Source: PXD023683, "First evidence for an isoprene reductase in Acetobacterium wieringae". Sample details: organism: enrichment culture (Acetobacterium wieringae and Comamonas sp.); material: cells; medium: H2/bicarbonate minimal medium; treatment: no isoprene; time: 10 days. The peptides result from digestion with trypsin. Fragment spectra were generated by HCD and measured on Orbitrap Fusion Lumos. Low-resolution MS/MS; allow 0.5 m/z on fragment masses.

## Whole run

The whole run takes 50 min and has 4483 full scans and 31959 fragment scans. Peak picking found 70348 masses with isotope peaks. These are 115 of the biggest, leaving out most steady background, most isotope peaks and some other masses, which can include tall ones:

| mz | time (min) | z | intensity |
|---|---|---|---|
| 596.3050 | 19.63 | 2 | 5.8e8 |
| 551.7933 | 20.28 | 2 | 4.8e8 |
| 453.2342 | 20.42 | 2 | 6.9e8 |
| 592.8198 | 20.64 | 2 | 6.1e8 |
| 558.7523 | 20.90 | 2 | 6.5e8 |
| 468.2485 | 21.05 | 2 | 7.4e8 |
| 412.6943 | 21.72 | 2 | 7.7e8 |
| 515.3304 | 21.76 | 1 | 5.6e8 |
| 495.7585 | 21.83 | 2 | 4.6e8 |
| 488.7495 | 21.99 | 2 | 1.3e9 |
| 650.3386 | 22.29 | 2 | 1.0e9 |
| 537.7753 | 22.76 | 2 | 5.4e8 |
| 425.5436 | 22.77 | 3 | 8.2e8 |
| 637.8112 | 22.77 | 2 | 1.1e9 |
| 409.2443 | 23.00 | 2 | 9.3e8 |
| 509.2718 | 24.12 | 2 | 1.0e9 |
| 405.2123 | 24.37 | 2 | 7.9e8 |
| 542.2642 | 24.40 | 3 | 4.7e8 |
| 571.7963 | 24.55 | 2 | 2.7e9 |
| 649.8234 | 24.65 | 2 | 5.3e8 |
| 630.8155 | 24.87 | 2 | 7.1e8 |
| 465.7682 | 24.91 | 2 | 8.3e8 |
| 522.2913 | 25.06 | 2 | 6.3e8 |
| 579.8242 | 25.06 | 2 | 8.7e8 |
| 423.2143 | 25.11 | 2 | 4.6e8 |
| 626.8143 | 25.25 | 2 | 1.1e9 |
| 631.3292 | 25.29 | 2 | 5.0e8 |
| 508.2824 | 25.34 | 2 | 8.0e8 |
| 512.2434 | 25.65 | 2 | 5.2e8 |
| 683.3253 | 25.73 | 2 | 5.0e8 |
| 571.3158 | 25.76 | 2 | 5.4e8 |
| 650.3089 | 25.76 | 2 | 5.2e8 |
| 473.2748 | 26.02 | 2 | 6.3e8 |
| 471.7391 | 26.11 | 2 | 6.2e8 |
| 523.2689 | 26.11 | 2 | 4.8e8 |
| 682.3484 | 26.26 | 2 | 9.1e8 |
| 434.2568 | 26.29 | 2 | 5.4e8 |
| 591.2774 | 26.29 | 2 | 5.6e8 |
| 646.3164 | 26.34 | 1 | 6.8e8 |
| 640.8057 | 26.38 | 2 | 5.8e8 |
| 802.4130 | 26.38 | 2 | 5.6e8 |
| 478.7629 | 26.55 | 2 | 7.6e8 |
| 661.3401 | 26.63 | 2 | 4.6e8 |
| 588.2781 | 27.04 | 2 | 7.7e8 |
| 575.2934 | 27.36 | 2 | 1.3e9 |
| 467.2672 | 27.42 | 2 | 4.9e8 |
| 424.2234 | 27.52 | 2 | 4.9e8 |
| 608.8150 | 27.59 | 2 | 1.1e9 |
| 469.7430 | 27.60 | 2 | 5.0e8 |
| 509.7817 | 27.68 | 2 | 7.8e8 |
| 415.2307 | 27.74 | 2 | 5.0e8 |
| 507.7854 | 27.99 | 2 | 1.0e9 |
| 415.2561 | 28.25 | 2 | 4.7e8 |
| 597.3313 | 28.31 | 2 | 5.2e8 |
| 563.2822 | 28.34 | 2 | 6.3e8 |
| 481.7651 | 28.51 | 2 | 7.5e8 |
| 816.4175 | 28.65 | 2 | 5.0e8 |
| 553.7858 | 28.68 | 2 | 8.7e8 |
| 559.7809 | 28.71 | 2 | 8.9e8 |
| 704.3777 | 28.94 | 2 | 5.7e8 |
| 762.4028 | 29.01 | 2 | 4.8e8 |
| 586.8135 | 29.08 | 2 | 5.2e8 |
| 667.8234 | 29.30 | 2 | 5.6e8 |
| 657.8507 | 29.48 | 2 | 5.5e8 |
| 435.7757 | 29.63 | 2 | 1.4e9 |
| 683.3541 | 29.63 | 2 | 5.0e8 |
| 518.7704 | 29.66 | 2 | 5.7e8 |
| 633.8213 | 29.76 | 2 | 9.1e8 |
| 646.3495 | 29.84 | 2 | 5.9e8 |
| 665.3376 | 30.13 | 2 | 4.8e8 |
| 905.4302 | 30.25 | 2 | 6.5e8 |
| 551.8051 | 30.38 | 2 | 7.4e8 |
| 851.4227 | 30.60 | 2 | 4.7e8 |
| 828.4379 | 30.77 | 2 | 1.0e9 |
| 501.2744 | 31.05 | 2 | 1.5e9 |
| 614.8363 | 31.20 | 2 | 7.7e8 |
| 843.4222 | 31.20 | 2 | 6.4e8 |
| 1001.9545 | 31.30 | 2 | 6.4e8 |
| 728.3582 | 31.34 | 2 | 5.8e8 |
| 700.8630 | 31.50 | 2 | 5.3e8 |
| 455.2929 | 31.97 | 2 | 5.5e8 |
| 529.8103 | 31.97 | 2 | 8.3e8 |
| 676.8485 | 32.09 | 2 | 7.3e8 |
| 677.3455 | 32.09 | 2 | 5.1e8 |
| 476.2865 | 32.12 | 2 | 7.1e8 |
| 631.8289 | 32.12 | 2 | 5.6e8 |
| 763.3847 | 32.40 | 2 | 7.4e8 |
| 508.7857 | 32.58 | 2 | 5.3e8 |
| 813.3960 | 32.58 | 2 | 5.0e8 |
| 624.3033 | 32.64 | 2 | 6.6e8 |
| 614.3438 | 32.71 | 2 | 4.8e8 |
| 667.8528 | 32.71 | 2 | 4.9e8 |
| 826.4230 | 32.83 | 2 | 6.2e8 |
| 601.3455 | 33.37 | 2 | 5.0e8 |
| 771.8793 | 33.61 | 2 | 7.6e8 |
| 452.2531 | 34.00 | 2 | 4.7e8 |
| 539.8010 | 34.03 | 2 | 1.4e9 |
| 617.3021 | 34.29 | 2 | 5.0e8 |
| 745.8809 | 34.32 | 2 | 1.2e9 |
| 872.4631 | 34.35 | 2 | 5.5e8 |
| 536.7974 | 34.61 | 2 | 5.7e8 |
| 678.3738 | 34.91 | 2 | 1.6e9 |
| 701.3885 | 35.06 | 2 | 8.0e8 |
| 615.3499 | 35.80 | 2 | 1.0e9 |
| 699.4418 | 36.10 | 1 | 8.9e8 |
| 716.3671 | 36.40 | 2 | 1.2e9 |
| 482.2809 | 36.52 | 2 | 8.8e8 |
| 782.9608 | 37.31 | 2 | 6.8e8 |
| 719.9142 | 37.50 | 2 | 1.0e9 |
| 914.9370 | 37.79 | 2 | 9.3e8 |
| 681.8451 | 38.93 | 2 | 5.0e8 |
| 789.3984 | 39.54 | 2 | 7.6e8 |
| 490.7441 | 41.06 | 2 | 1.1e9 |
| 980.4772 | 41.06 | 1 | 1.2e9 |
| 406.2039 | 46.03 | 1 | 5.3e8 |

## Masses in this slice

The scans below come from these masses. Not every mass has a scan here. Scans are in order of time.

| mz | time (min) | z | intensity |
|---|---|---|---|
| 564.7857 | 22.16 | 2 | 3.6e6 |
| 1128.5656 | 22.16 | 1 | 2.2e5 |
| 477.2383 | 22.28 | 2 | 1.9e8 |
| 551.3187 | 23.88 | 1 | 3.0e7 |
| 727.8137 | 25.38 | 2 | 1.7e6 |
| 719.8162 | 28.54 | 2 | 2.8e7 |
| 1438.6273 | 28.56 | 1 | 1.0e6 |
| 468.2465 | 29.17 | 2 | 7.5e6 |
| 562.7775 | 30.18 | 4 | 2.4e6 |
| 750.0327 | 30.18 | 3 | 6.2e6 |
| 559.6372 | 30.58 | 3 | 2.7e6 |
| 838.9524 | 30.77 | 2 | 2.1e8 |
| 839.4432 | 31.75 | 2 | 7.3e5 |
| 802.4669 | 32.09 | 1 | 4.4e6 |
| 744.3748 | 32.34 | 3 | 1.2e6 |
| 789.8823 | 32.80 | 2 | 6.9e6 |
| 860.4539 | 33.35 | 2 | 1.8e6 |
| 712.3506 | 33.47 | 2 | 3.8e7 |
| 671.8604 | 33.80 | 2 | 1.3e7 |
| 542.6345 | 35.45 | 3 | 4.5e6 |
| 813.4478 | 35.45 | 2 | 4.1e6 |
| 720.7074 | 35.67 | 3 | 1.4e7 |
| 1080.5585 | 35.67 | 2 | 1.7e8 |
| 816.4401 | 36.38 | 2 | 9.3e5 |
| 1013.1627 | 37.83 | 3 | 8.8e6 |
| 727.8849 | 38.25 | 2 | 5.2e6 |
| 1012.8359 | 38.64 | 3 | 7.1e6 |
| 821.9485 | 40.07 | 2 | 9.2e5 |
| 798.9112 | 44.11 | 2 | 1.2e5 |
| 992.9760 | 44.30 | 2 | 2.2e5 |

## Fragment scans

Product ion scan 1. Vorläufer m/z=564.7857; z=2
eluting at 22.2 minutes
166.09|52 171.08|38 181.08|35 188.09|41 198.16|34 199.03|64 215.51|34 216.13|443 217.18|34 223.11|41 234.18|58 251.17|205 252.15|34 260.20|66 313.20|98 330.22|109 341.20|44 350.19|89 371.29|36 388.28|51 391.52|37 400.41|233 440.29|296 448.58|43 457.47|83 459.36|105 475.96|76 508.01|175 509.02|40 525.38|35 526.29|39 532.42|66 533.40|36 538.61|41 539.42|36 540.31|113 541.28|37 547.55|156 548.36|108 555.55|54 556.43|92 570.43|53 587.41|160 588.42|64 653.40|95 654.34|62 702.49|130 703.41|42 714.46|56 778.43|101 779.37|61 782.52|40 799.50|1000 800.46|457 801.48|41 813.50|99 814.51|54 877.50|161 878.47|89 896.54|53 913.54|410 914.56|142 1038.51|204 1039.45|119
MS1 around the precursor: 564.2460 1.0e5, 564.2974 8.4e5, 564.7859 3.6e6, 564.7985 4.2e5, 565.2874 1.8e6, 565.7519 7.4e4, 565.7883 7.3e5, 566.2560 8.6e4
First choice: TNNPDQAQIK
Match confidence: 0.99
Could also be: -
Ions assigned:
260.20 → y2
388.28 → y3
459.36 → y4
587.41 → y5
702.49 → y6
799.50 → y7
400.41 → y7^2+
913.54 → y8
457.47 → y8^2+
216.13 → b2
330.22 → b3
371.29 → y3-NH3
570.43 → y5-NH3
782.52 → y7-NH3
896.54 → y8-NH3
198.16 → b2-H2O
313.20 → b3-NH3
653.40 → b6-NH3
188.09 → a2
588.42 → y5 isotope
703.41 → y6 isotope
800.46 → y7 isotope
914.56 → y8 isotope

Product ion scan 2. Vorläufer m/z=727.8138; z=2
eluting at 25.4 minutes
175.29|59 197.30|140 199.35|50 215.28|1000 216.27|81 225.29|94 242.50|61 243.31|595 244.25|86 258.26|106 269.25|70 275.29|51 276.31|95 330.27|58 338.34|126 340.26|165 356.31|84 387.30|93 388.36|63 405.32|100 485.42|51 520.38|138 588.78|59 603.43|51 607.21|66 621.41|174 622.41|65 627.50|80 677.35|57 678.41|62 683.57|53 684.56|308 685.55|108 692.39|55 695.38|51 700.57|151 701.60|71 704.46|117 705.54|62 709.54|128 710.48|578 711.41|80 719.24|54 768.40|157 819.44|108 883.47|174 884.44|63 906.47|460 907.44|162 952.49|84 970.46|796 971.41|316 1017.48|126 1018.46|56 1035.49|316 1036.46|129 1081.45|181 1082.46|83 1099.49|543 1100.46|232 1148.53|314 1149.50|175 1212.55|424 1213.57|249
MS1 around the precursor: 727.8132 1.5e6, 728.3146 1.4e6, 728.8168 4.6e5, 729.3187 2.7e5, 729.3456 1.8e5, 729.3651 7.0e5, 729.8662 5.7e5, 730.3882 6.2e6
First choice: EILESDM(ox)TDEEK
Match confidence: 0.99
Could also be: -
Ions assigned:
276.31 → y2
405.32 → y3
520.38 → y4
621.41 → y5
768.40 → y6
883.47 → y7
970.46 → y8
1099.49 → y9
1212.55 → y10
243.31 → b2
356.31 → b3
485.42 → b4
258.26 → y2-H2O
387.30 → y3-H2O
603.43 → y5-H2O
952.49 → y8-H2O
1081.45 → y9-H2O
225.29 → b2-H2O
338.34 → b3-H2O
215.28 → a2
622.41 → y5 isotope
884.44 → y7 isotope
971.41 → y8 isotope
1100.46 → y9 isotope
1213.57 → y10 isotope

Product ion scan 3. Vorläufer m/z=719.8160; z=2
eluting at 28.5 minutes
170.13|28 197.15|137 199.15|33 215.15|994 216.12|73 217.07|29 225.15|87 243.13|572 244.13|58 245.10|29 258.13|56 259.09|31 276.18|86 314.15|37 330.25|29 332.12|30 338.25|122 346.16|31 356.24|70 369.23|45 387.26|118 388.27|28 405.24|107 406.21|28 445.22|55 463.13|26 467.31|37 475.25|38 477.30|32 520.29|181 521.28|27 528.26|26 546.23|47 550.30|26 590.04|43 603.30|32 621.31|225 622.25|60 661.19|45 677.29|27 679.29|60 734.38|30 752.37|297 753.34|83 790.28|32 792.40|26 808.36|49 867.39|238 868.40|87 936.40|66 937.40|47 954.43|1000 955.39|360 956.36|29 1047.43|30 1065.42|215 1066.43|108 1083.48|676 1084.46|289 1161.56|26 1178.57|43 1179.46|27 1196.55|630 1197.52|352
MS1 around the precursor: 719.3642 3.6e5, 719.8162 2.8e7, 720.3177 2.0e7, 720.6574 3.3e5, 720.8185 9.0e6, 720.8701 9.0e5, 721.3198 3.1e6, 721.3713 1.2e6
Compared with scan 2, this peptide measures about 16.00 Da lighter. The peaks in common include scan 2's b2, b3, y2, y3, y4 and y5. Moved by the same mass: scan 2's y6 to 752.37, y7 to 867.39, y8 to 954.43, y9 to 1083.48, y10 to 1196.55.
First choice: EILESDMTDEEK
Match confidence: 0.99
Could also be: -
Ions assigned:
276.18 → y2
405.24 → y3
520.29 → y4
621.31 → y5
752.37 → y6
867.39 → y7
954.43 → y8
1083.48 → y9
1196.55 → y10
243.13 → b2
356.24 → b3
258.13 → y2-H2O
387.26 → y3-H2O
603.30 → y5-H2O
734.38 → y6-H2O
936.40 → y8-H2O
1065.42 → y9-H2O
1178.57 → y10-H2O
225.15 → b2-H2O
338.25 → b3-H2O
467.31 → b4-H2O
215.15 → a2
406.21 → y3 isotope
521.28 → y4 isotope
622.25 → y5 isotope
753.34 → y6 isotope
868.40 → y7 isotope
955.39 → y8 isotope
1084.46 → y9 isotope
1197.52 → y10 isotope

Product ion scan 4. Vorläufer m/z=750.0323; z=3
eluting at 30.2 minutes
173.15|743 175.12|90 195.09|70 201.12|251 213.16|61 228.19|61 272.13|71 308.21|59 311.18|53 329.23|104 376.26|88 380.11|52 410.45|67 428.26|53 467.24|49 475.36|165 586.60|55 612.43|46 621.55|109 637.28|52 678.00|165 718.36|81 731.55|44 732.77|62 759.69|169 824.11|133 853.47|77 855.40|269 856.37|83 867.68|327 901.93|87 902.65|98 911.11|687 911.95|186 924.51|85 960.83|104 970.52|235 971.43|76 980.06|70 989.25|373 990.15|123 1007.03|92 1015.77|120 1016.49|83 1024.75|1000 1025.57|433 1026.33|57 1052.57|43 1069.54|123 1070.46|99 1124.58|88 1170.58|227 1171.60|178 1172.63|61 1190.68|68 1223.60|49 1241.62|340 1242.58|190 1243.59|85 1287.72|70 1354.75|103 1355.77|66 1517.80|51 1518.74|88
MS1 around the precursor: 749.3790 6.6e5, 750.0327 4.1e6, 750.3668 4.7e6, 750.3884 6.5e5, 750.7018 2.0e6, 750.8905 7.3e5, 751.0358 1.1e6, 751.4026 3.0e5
First choice: TVAGVSSEYLATVDHQDGKDR
Match confidence: 0.99
Could also be: -
Ions assigned:
175.12 → y1
475.36 → y4
718.36 → y6
855.40 → y7
970.52 → y8
1069.54 → y9
1170.58 → y10
1241.62 → y11
621.55 → y11^2+
1354.75 → y12
678.00 → y12^2+
1517.80 → y13
759.69 → y13^2+
824.11 → y14^2+
867.68 → y15^2+
911.11 → y16^2+
960.83 → y17^2+
989.25 → y18^2+
1024.75 → y19^2+
201.12 → b2
329.23 → b4
428.26 → b5
731.55 → b8
1052.57 → y9-NH3
1223.60 → y11-H2O
612.43 → y11-H2O^2+
901.93 → y16-H2O^2+
311.18 → b4-H2O
173.15 → a2
856.37 → y7 isotope
971.43 → y8 isotope
1070.46 → y9 isotope
1171.60 → y10 isotope
1242.58 → y11 isotope
1355.77 → y12 isotope

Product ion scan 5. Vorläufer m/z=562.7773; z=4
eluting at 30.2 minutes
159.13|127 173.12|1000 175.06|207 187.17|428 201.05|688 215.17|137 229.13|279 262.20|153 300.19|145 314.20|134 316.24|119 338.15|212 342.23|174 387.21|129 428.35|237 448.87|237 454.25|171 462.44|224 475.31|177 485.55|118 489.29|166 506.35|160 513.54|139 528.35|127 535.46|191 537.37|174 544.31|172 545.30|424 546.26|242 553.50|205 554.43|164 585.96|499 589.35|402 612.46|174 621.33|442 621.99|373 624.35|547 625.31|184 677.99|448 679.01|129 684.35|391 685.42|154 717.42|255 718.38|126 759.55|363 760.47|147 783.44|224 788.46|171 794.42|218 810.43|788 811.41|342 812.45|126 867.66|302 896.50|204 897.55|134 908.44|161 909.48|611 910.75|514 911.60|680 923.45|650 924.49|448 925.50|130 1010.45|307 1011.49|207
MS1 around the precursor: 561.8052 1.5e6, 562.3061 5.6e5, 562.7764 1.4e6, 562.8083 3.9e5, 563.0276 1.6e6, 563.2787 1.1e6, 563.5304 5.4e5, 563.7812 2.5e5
The same neutral mass as scan 4, at another charge and at about the same time. The peaks in common include that scan's b2, y1, y4, y11^2+, y12^2+, y13^2+, y15^2+ and y16^2+.
First choice: TVAGVSSEYLATVDHQDGKDR
Match confidence: 0.99
Could also be: -
Ions assigned:
175.06 → y1
475.31 → y4
535.46 → y9^2+
585.96 → y10^2+
621.33 → y11^2+
677.99 → y12^2+
759.55 → y13^2+
867.66 → y15^2+
910.75 → y16^2+
201.05 → b2
173.12 → a2
428.35 → b5 or y7^2+

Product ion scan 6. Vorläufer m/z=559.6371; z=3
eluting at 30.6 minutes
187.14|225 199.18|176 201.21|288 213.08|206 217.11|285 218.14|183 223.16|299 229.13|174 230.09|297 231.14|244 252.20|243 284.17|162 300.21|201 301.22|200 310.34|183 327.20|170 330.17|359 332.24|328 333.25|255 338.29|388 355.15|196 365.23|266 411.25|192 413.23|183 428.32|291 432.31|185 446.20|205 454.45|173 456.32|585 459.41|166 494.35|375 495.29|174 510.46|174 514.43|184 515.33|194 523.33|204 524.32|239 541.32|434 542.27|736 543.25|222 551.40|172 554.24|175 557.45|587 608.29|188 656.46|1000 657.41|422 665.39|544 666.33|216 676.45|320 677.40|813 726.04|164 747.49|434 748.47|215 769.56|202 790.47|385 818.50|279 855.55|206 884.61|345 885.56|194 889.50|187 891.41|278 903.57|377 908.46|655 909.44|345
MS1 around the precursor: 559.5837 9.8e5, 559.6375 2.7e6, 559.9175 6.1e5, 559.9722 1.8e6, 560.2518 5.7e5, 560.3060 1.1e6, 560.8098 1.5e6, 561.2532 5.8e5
First choice: NHIENGQDIVTPLVK
Match confidence: 0.99
Could also be: -
Ions assigned:
456.32 → y4
557.45 → y5
656.46 → y6
769.56 → y7
884.61 → y8
252.20 → b2
365.23 → b3
494.35 → b4
608.29 → b5
665.39 → b6
908.46 → b8
657.41 → y6 isotope
666.33 → b6 isotope
885.56 → y8 isotope
909.44 → b8 isotope

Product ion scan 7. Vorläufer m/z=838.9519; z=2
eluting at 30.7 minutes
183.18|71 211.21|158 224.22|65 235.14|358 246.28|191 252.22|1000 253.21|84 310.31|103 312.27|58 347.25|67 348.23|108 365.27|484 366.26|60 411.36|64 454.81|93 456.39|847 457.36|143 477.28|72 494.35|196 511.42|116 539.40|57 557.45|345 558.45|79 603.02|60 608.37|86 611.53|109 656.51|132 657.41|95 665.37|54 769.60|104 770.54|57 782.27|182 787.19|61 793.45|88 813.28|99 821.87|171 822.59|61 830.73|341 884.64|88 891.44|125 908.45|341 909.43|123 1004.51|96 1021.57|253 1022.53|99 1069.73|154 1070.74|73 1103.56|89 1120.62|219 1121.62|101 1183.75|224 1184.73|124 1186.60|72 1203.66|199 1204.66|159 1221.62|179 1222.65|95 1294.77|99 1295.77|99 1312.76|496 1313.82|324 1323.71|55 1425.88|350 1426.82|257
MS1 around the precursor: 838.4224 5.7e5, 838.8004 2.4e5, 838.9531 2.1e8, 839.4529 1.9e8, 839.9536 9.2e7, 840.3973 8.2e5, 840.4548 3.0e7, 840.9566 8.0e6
Same neutral mass as scan 6, in a different charge state and at about the same time. Recurring here: scan 6's b5, b6, b8, y4, y5, y6, y7 and y8.
First choice: NHIENGQDIVTPLVK
Match confidence: 0.99
Could also be: -
Ions assigned:
246.28 → y2
456.39 → y4
557.45 → y5
656.51 → y6
769.60 → y7
884.64 → y8
1069.73 → y10
1183.75 → y11
1312.76 → y12
1425.88 → y13
782.27 → y14^2+
252.22 → b2
365.27 → b3
494.35 → b4
608.37 → b5
665.37 → b6
793.45 → b7
908.45 → b8
454.81 → b8^2+
1021.57 → b9
511.42 → b9^2+
1120.62 → b10
1221.62 → b11
611.53 → b11^2+
539.40 → y5-H2O
1294.77 → y12-H2O
1295.77 → y12-NH3
235.14 → b2-NH3
347.25 → b3-H2O
348.23 → b3-NH3
477.28 → b4-NH3
891.44 → b8-NH3
1004.51 → b9-NH3
1103.56 → b10-NH3
1203.66 → b11-H2O
224.22 → a2
366.26 → b3 isotope
457.36 → y4 isotope
558.45 → y5 isotope
770.54 → y7 isotope
909.43 → b8 isotope
1022.53 → b9 isotope
1070.74 → y10 isotope
1121.62 → b10 isotope
1184.73 → y11 isotope
1222.65 → b11 isotope
1313.82 → y12 isotope
1426.82 → y13 isotope

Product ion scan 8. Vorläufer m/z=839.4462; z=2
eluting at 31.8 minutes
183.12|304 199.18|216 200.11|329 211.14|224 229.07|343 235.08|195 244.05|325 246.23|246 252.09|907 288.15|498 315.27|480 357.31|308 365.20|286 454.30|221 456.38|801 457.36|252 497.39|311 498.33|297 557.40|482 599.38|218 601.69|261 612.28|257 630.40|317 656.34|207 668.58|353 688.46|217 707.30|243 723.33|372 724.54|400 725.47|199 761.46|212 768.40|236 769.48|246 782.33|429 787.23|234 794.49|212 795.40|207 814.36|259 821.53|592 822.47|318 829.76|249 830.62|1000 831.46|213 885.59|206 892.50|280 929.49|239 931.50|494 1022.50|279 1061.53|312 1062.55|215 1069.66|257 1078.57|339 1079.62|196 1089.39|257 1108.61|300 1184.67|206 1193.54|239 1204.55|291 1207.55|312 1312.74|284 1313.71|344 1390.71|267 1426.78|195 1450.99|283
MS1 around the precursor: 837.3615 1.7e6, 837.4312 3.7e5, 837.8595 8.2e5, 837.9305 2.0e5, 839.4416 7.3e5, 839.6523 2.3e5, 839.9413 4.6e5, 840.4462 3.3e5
Against scan 6, the neutral mass is about 0.99 Da heavier. Recurring here: that scan's b2, b3, y4, y5, y6 and y7.
First choice: NHIEN(deam)GQDIVTPLVK
Match confidence: 0.95
Could also be: -
Ions assigned:
246.23 → y2
456.38 → y4
557.40 → y5
656.34 → y6
769.48 → y7
1069.66 → y10
1184.67 → y11
1313.71 → y12
1426.78 → y13
782.33 → y14^2+
252.09 → b2
365.20 → b3
794.49 → b7
1022.50 → b9
235.08 → b2-NH3
892.50 → b8-NH3
1204.55 → b11-H2O
830.62 → p-H2O^2+
457.36 → y4 isotope

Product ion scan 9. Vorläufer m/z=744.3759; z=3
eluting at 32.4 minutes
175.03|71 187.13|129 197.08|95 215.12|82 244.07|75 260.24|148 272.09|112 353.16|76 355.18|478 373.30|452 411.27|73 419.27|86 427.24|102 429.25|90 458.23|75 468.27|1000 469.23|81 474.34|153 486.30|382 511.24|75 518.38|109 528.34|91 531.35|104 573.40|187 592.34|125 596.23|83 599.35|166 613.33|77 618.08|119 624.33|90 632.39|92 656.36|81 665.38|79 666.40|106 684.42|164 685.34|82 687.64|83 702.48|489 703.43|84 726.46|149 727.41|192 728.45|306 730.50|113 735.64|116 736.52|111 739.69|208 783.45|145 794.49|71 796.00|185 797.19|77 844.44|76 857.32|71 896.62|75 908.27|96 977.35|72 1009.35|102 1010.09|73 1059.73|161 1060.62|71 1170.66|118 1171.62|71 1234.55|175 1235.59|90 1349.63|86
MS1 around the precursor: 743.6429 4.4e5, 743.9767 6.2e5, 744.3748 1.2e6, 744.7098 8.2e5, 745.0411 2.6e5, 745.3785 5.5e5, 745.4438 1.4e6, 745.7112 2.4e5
First choice: ITANQLIKDPDNNEM(ox)VMIR
Match confidence: 0.98
Could also be: -
Ions assigned:
175.03 → y1
419.27 → y3
518.38 → y4
665.38 → y5
794.49 → y6
908.27 → y7
1234.55 → y10
618.08 → y10^2+
1349.63 → y11
739.69 → y12^2+
796.00 → y13^2+
1009.35 → y17^2+
1059.73 → y18^2+
215.12 → b2
528.34 → b5
857.32 → b15^2+
666.40 → y11-H2O^2+
730.50 → y12-H2O^2+
197.08 → b2-H2O
511.24 → b5-NH3
624.33 → b6-NH3
187.13 → a2
613.33 → a6
726.46 → a7
1235.59 → y10 isotope

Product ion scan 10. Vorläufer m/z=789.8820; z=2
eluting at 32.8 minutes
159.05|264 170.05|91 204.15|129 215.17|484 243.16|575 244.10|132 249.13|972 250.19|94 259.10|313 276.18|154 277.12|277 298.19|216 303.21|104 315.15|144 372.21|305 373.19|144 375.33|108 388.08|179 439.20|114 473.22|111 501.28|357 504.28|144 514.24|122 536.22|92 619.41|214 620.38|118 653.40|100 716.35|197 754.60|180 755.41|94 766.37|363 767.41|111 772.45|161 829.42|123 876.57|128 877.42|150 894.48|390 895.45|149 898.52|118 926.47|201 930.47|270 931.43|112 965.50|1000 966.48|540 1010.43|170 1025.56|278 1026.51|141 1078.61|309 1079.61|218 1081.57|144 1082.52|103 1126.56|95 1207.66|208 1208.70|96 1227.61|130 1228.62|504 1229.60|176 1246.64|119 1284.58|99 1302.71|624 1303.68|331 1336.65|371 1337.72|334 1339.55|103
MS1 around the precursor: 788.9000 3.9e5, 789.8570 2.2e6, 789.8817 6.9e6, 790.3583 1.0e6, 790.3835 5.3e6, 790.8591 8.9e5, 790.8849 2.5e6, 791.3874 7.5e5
First choice: IEEEIAQFDEVEK
Match confidence: 0.99
Could also be: -
Ions assigned:
276.18 → y2
375.33 → y3
504.28 → y4
619.41 → y5
766.37 → y6
894.48 → y7
965.50 → y8
1078.61 → y9
1207.66 → y10
1336.65 → y11
243.16 → b2
372.21 → b3
501.28 → b4
877.42 → y7-NH3
215.17 → a2
473.22 → a4
767.41 → y6 isotope
895.45 → y7 isotope
966.48 → y8 isotope
1079.61 → y9 isotope
1208.70 → y10 isotope
1337.72 → y11 isotope

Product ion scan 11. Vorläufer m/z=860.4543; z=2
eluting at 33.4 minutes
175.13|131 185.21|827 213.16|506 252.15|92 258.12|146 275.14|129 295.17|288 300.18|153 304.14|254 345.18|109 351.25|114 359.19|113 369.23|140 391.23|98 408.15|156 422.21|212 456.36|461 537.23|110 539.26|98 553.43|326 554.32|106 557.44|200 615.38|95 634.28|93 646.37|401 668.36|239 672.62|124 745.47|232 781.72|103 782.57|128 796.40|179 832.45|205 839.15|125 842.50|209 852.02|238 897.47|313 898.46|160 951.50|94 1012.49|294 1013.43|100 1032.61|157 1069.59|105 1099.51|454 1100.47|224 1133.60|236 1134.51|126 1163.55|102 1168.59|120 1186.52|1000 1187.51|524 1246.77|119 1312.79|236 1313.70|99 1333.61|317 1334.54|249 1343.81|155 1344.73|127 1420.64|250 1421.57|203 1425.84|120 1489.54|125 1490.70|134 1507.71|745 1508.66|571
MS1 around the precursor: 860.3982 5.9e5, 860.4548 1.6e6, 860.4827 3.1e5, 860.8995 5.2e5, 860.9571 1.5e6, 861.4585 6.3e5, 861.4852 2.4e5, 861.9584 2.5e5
Against scan 6, this peptide measures about 43.00 Da heavier. Recurring here: scan 6's y4 and y5. Shifted by that mass: scan 6's b2 to 295.17, b3 to 408.15, b4 to 537.23, b8 to 951.50.
First choice: (carb)-NHIENGQDIVTPLVK
Match confidence: 0.80
Could also be: anything else, 0.20
Ions assigned:
359.19 → y3
456.36 → y4
557.44 → y5
1012.49 → y9
1069.59 → y10
1312.79 → y12
1425.84 → y13
295.17 → b2
408.15 → b3
537.23 → b4
951.50 → b8
1163.55 → b10
391.23 → b3-NH3
634.28 → b5-NH3
1343.81 → b12-H2O
1013.43 → y9 isotope
1313.70 → y12 isotope
1344.73 → b12-H2O isotope

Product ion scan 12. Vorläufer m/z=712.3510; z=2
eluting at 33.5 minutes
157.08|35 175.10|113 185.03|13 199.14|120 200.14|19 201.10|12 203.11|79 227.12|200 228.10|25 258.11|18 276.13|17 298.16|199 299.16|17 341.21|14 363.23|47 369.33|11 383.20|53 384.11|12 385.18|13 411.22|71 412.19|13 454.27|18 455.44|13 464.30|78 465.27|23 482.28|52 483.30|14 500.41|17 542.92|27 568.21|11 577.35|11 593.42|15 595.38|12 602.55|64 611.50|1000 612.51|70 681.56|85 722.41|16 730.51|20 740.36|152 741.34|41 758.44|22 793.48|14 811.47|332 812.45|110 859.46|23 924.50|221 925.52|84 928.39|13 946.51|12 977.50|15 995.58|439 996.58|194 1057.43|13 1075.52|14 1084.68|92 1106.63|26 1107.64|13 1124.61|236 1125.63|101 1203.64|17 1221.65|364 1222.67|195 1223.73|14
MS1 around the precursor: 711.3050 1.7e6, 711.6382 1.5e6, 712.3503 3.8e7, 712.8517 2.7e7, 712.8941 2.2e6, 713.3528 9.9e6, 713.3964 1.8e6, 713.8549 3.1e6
First choice: TTPEALAEFTSEK
Match confidence: 0.99
Could also be: -
Ions assigned:
363.23 → y3
464.30 → y4
740.36 → y6
811.47 → y7
924.50 → y8
995.58 → y9
1124.61 → y10
1221.65 → y11
203.11 → b2
1106.63 → y10-H2O
602.55 → y11-H2O^2+
411.22 → b4-H2O
482.28 → b5-H2O
175.10 → a2
611.50 → y5 or y11^2+
412.19 → b4-H2O isotope
465.27 → y4 isotope
483.30 → b5-H2O isotope
741.34 → y6 isotope
812.45 → y7 isotope
925.52 → y8 isotope
996.58 → y9 isotope
1125.63 → y10 isotope
1222.67 → y11 isotope

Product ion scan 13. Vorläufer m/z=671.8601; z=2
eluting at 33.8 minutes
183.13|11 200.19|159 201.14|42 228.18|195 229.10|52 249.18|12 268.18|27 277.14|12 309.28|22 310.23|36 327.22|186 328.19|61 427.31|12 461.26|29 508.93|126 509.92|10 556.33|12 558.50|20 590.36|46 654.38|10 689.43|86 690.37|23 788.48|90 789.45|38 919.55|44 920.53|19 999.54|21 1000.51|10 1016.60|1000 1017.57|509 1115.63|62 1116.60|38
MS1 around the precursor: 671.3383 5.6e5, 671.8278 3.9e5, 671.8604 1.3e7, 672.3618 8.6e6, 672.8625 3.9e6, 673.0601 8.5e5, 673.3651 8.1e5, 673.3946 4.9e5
First choice: NLVPMVVEQTGR
Match confidence: 0.99
Could also be: -
Ions assigned:
461.26 → y4
590.36 → y5
689.43 → y6
788.48 → y7
919.55 → y8
1016.60 → y9
508.93 → y9^2+
1115.63 → y10
228.18 → b2
327.22 → b3
654.38 → b6
999.54 → y9-NH3
309.28 → b3-H2O
310.23 → b3-NH3
200.19 → a2
690.37 → y6 isotope
789.45 → y7 isotope
920.53 → y8 isotope
1000.51 → y9-NH3 isotope
1017.57 → y9 isotope
1116.60 → y10 isotope

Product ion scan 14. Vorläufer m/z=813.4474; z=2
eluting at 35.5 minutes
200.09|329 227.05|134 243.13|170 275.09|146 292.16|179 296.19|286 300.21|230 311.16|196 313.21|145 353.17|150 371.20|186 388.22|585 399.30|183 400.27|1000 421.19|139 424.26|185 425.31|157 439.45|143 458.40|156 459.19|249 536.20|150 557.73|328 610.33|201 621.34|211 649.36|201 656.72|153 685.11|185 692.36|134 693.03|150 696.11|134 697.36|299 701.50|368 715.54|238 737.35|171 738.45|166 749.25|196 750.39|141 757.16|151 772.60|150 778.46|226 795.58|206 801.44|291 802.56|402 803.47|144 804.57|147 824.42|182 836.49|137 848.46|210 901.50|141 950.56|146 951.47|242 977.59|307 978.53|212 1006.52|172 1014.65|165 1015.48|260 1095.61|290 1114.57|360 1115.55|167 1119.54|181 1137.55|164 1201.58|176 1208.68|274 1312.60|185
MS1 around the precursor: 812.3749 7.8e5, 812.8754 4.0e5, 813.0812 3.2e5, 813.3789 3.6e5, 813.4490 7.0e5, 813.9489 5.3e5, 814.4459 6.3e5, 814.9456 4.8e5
First choice: IEGVLHEFSTIPGVK
Match confidence: 0.99
Could also be: -
Ions assigned:
400.27 → y4
701.50 → y7
848.46 → y8
977.59 → y9
1114.57 → y10
557.73 → y10^2+
757.16 → y14^2+
243.13 → b2
300.21 → b3
399.30 → b4
649.36 → b6
778.46 → b7
1095.61 → b10-H2O
1208.68 → b11-H2O
371.20 → a4
621.34 → a6
804.57 → p-H2O^2+
978.53 → y9 isotope
1115.55 → y10 isotope

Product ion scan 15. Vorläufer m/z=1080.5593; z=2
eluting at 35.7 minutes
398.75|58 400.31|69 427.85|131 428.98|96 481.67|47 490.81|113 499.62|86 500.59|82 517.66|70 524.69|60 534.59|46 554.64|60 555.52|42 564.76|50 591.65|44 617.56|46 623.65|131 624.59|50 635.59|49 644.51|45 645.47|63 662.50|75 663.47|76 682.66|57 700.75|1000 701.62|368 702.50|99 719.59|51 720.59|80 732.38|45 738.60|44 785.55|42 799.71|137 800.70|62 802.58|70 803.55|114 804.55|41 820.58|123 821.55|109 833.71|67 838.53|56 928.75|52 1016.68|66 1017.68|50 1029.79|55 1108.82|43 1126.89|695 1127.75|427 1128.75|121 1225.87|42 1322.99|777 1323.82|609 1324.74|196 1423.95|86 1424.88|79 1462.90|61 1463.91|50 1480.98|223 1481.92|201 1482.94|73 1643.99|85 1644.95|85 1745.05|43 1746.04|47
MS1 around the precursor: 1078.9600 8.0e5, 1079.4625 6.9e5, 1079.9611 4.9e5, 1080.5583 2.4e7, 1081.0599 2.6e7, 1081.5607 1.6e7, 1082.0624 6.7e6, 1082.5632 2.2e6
First choice: ANTETYGTPVPTEVPLTIEK
Match confidence: 0.99
Could also be: -
Ions assigned:
700.75 → y6
799.71 → y7
928.75 → y8
1029.79 → y9
1126.89 → y10
1225.87 → y11
1322.99 → y12
1423.95 → y13
1480.98 → y14
1643.99 → y15
1745.05 → y16
838.53 → b8
682.66 → y6-H2O
1108.82 → y10-H2O
662.50 → b6-H2O
663.47 → b6-NH3
719.59 → b7-H2O
720.59 → b7-NH3
820.58 → b8-H2O
1016.68 → b10-H2O
701.62 → y6 isotope
800.70 → y7 isotope
1127.75 → y10 isotope
1323.82 → y12 isotope
1424.88 → y13 isotope
1481.92 → y14 isotope
1644.95 → y15 isotope
1746.04 → y16 isotope

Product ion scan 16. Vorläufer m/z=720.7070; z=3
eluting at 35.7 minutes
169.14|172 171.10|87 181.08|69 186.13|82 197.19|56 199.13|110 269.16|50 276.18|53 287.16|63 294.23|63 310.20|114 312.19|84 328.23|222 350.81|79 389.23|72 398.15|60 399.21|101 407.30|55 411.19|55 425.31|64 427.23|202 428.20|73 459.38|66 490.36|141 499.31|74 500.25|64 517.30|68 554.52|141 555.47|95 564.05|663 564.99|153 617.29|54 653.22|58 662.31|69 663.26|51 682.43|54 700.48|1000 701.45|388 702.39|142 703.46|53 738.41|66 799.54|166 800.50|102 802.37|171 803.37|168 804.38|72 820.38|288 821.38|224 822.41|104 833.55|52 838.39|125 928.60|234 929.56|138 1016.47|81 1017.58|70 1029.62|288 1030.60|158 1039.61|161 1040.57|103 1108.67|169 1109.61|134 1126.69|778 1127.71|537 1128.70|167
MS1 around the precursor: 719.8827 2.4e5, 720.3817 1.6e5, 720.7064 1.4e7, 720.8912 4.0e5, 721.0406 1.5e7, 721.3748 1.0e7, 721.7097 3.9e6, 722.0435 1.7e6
The same neutral mass as scan 15, at another charge and at about the same time. Recurring here: that scan's b8, y6, y7, y8, y9 and y10.
First choice: ANTETYGTPVPTEVPLTIEK
Match confidence: 0.99
Could also be: -
Ions assigned:
276.18 → y2
389.23 → y3
490.36 → y4
700.48 → y6
350.81 → y6^2+
799.54 → y7
928.60 → y8
1029.62 → y9
1126.69 → y10
564.05 → y10^2+
186.13 → b2
287.16 → b3
517.30 → b5
838.39 → b8
682.43 → y6-H2O
1108.67 → y10-H2O
169.14 → b2-NH3
269.16 → b3-H2O
398.15 → b4-H2O
399.21 → b4-NH3
499.31 → b5-H2O
662.31 → b6-H2O
820.38 → b8-H2O
1016.47 → b10-H2O
701.45 → y6 isotope
800.50 → y7 isotope
929.56 → y8 isotope
1030.60 → y9 isotope
1109.61 → y10-H2O isotope
1127.71 → y10 isotope

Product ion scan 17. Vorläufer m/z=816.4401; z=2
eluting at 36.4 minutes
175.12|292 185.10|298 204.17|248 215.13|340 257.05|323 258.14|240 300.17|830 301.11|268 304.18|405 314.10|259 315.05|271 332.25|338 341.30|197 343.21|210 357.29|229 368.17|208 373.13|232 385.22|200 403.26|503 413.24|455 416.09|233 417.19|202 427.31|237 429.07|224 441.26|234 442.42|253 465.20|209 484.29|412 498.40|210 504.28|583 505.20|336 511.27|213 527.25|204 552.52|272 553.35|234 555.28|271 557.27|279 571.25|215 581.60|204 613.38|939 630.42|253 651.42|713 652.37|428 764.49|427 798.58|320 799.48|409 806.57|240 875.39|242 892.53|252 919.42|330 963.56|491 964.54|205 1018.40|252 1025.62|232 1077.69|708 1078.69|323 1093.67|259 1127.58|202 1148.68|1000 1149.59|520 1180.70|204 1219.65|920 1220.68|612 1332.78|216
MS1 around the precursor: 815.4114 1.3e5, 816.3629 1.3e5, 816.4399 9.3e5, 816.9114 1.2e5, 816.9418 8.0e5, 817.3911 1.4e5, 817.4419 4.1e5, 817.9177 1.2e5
First choice: ADLLAANAQIFTAQGK
Match confidence: 0.99
Could also be: -
Ions assigned:
204.17 → y2
332.25 → y3
403.26 → y4
504.28 → y5
651.42 → y6
764.49 → y7
892.53 → y8
963.56 → y9
1077.69 → y10
1148.68 → y11
1219.65 → y12
1332.78 → y13
300.17 → b3
413.24 → b4
484.29 → b5
555.28 → b6
385.22 → y4-H2O or a4
1078.69 → y10 isotope
1149.59 → y11 isotope
1220.68 → y12 isotope

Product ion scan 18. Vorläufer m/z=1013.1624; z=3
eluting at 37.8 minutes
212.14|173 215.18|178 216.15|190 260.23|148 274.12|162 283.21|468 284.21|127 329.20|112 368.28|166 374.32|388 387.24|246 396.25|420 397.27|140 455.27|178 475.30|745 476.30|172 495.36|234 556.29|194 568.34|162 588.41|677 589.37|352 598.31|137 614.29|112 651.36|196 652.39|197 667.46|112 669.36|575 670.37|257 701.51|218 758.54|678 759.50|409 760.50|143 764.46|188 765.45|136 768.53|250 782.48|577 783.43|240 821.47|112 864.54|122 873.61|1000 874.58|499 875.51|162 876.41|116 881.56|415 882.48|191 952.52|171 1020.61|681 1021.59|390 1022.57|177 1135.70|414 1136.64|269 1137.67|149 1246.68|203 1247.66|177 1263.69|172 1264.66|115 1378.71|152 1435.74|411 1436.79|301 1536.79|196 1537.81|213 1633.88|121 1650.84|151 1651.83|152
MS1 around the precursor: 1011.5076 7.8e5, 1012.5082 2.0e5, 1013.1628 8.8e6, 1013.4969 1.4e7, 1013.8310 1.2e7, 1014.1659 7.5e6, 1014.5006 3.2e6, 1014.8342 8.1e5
First choice: LTGDPNAIVATGNYNTGDQDFN(deam)GILTNIK
Match confidence: 0.95
Could also be: -
Ions assigned:
260.23 → y2
374.32 → y3
475.30 → y4
588.41 → y5
701.51 → y6
758.54 → y7
873.61 → y8
1020.61 → y9
1135.70 → y10
568.34 → y10^2+
1263.69 → y11
1378.71 → y12
1435.74 → y13
1536.79 → y14
1650.84 → y15
215.18 → b2
387.24 → b4
598.31 → b6
669.36 → b7
782.48 → b8
881.56 → b9
952.52 → b10
1246.68 → y11-NH3
651.36 → b7-H2O
652.39 → b7-NH3
764.46 → b8-H2O
864.54 → b9-NH3
821.47 → b17-H2O^2+
476.30 → y4 isotope
589.37 → y5 isotope
670.37 → b7 isotope
759.50 → y7 isotope
783.43 → b8 isotope
874.58 → y8 isotope
882.48 → b9 isotope
1021.59 → y9 isotope
1136.64 → y10 isotope
1247.66 → y11-NH3 isotope
1264.66 → y11 isotope
1436.79 → y13 isotope
1537.81 → y14 isotope
1651.83 → y15 isotope

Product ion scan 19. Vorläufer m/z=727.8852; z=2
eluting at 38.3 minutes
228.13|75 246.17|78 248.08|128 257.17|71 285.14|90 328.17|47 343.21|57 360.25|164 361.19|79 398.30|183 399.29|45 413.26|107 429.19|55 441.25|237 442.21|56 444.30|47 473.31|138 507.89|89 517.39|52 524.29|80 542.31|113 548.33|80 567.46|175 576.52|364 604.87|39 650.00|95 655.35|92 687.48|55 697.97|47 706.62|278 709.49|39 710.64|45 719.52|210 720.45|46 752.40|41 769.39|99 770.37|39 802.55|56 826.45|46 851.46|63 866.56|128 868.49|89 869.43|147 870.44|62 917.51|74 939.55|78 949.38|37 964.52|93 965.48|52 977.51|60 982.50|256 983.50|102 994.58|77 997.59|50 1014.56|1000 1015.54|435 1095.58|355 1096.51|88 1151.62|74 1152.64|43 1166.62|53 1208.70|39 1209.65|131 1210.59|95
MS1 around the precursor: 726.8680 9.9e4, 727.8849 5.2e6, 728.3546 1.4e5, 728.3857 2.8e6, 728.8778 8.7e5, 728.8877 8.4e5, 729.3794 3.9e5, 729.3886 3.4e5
First choice: (carb)-LFHPDDTIINVK
Match confidence: 0.85
Could also be: anything else, 0.15
Ions assigned:
246.17 → y2
360.25 → y3
473.31 → y4
687.48 → y6
802.55 → y7
917.51 → y8
1014.56 → y9
507.89 → y9^2+
1151.62 → y10
576.52 → y10^2+
650.00 → y11^2+
441.25 → b3
869.43 → b7
982.50 → b8
1095.58 → b9
548.33 → b9^2+
1209.65 → b10
228.13 → y2-H2O
343.21 → y3-NH3
997.59 → y9-NH3
567.46 → y10-H2O^2+
851.46 → b7-H2O
964.52 → b8-H2O
413.26 → a3
442.21 → b3 isotope
870.44 → b7 isotope
983.50 → b8 isotope
1015.54 → y9 isotope
1096.51 → b9 isotope
1152.64 → y10 isotope
1210.59 → b10 isotope

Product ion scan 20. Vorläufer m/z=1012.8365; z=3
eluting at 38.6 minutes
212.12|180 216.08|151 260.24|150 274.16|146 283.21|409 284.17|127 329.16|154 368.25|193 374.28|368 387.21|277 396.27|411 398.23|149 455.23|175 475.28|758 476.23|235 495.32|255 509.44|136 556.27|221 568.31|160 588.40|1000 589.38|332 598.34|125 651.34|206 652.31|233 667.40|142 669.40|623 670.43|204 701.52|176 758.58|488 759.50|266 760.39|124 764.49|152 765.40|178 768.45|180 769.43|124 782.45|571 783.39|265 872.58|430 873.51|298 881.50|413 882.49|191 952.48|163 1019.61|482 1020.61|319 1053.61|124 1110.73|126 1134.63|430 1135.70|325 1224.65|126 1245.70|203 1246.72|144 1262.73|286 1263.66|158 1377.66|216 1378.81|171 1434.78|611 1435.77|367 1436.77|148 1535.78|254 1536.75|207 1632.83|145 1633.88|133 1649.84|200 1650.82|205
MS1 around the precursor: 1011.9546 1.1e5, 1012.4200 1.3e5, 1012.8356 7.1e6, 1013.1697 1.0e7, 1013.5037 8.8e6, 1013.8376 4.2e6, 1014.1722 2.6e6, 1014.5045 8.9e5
Against scan 18, this peptide measures about 0.98 Da lighter. Shared peaks include that scan's b8, b9, y2, y3, y4, y5, y6 and y7.
First choice: LTGDPNAIVATGNYNTGDQDFNGILTNIK
Match confidence: 0.99
Could also be: -
Ions assigned:
260.24 → y2
374.28 → y3
475.28 → y4
588.40 → y5
701.52 → y6
758.58 → y7
872.58 → y8
1019.61 → y9
1134.63 → y10
1262.73 → y11
1377.66 → y12
1434.78 → y13
1535.78 → y14
768.45 → y14^2+
1649.84 → y15
387.21 → b4
598.34 → b6
669.40 → b7
782.45 → b8
881.50 → b9
1053.61 → b11
1110.73 → b12
1224.65 → b13
1245.70 → y11-NH3
1632.83 → y15-NH3
651.34 → b7-H2O
652.31 → b7-NH3
764.49 → b8-H2O
765.40 → b8-NH3
476.23 → y4 isotope
589.38 → y5 isotope
670.43 → b7 isotope
759.50 → y7 isotope
783.39 → b8 isotope
873.51 → y8 isotope
882.49 → b9 isotope
1020.61 → y9 isotope
1135.70 → y10 isotope
1246.72 → y11-NH3 isotope
1263.66 → y11 isotope
1378.81 → y12 isotope
1435.77 → y13 isotope
1536.75 → y14 isotope
1633.88 → y15-NH3 isotope
1650.82 → y15 isotope

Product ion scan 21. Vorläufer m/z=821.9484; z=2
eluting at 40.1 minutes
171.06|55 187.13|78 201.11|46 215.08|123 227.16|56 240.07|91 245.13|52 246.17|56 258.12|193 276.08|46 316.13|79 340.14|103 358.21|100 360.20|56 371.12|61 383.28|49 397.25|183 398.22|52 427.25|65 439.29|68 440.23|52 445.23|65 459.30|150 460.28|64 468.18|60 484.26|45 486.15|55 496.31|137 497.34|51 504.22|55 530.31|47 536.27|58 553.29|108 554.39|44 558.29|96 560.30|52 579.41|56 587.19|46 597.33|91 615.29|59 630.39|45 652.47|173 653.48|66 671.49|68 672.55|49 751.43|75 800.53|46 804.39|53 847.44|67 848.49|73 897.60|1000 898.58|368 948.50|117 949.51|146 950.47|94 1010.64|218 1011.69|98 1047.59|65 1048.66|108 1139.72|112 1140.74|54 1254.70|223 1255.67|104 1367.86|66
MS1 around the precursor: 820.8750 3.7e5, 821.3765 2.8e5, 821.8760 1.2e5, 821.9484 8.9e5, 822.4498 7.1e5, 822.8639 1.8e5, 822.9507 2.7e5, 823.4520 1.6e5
First choice: STSLDELPELVNVVK
Match confidence: 0.99
Could also be: -
Ions assigned:
246.17 → y2
459.30 → y4
558.29 → y5
671.49 → y6
800.53 → y7
897.60 → y8
1010.64 → y9
1139.72 → y10
1254.70 → y11
1367.86 → y12
276.08 → b3
504.22 → b5
171.06 → b2-H2O
258.12 → b3-H2O
371.12 → b4-H2O
486.15 → b5-H2O
615.29 → b6-H2O
460.28 → y4 isotope
898.58 → y8 isotope
1011.69 → y9 isotope
1140.74 → y10 isotope
1255.67 → y11 isotope

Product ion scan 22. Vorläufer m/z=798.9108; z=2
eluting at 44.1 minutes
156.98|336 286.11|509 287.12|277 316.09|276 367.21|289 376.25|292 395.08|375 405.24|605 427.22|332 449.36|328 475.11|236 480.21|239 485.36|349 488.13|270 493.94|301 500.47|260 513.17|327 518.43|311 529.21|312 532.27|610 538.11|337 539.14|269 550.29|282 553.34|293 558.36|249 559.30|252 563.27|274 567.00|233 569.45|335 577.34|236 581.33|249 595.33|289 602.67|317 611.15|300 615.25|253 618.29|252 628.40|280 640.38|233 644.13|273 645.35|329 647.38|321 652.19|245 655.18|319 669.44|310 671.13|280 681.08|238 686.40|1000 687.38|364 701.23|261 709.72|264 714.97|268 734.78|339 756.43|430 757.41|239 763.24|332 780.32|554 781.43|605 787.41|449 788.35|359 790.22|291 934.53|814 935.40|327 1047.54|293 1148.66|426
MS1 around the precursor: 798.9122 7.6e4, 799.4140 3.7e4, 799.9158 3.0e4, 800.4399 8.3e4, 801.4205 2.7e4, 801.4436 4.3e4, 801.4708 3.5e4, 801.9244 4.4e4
First choice: (carb)-LEYTLFTPAEEIK
Match confidence: 0.85
Could also be: anything else, 0.15
Ions assigned:
518.43 → y4
686.40 → y6
787.41 → y7
934.53 → y8
1047.54 → y9
1148.66 → y10
156.98 → b1
286.11 → b2
449.36 → b3
550.29 → b4
532.27 → b4-H2O
645.35 → b5-H2O
790.22 → p-H2O^2+
687.38 → y6 isotope
935.40 → y8 isotope

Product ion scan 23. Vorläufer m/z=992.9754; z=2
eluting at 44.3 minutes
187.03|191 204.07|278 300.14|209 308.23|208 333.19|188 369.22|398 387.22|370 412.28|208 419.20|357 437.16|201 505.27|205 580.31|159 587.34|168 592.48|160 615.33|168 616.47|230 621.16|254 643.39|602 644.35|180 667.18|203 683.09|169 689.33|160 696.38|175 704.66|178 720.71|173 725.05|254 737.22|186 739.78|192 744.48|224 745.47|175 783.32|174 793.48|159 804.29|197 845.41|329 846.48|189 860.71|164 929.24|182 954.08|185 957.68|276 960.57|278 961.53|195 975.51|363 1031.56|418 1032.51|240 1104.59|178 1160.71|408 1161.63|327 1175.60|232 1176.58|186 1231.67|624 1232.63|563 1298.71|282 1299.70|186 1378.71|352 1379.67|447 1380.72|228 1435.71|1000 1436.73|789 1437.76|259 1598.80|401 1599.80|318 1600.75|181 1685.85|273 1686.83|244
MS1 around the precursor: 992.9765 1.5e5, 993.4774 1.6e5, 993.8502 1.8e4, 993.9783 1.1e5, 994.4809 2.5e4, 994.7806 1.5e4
First choice: no reliable match

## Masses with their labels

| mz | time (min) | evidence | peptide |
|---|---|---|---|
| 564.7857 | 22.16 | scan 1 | TNNPDQAQIK |
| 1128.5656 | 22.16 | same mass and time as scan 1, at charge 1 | TNNPDQAQIK |
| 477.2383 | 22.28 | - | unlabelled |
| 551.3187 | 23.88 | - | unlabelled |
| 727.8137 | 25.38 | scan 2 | EILESDM(ox)TDEEK |
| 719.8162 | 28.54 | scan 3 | EILESDMTDEEK |
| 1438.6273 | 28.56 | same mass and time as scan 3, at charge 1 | EILESDMTDEEK |
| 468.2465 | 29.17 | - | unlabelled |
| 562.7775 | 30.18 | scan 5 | TVAGVSSEYLATVDHQDGKDR |
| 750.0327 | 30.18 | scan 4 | TVAGVSSEYLATVDHQDGKDR |
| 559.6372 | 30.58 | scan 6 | NHIENGQDIVTPLVK |
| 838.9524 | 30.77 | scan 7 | NHIENGQDIVTPLVK |
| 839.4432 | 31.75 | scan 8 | NHIEN(deam)GQDIVTPLVK |
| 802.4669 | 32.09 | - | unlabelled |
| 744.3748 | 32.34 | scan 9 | ITANQLIKDPDNNEM(ox)VMIR |
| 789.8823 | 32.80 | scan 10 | IEEEIAQFDEVEK |
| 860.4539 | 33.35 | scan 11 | (carb)-NHIENGQDIVTPLVK (uncertain) |
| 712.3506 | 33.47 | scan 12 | TTPEALAEFTSEK |
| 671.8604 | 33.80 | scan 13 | NLVPMVVEQTGR |
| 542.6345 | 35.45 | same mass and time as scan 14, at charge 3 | IEGVLHEFSTIPGVK |
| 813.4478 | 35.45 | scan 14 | IEGVLHEFSTIPGVK |
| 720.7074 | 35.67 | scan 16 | ANTETYGTPVPTEVPLTIEK |
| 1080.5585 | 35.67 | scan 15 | ANTETYGTPVPTEVPLTIEK |
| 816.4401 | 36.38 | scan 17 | ADLLAANAQIFTAQGK |
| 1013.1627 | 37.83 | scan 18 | LTGDPNAIVATGNYNTGDQDFN(deam)GILTNIK |
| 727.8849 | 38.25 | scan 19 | (carb)-LFHPDDTIINVK |
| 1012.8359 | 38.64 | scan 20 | LTGDPNAIVATGNYNTGDQDFNGILTNIK |
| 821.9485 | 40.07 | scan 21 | STSLDELPELVNVVK |
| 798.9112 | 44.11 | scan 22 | (carb)-LEYTLFTPAEEIK |
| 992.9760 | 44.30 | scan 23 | unlabelled |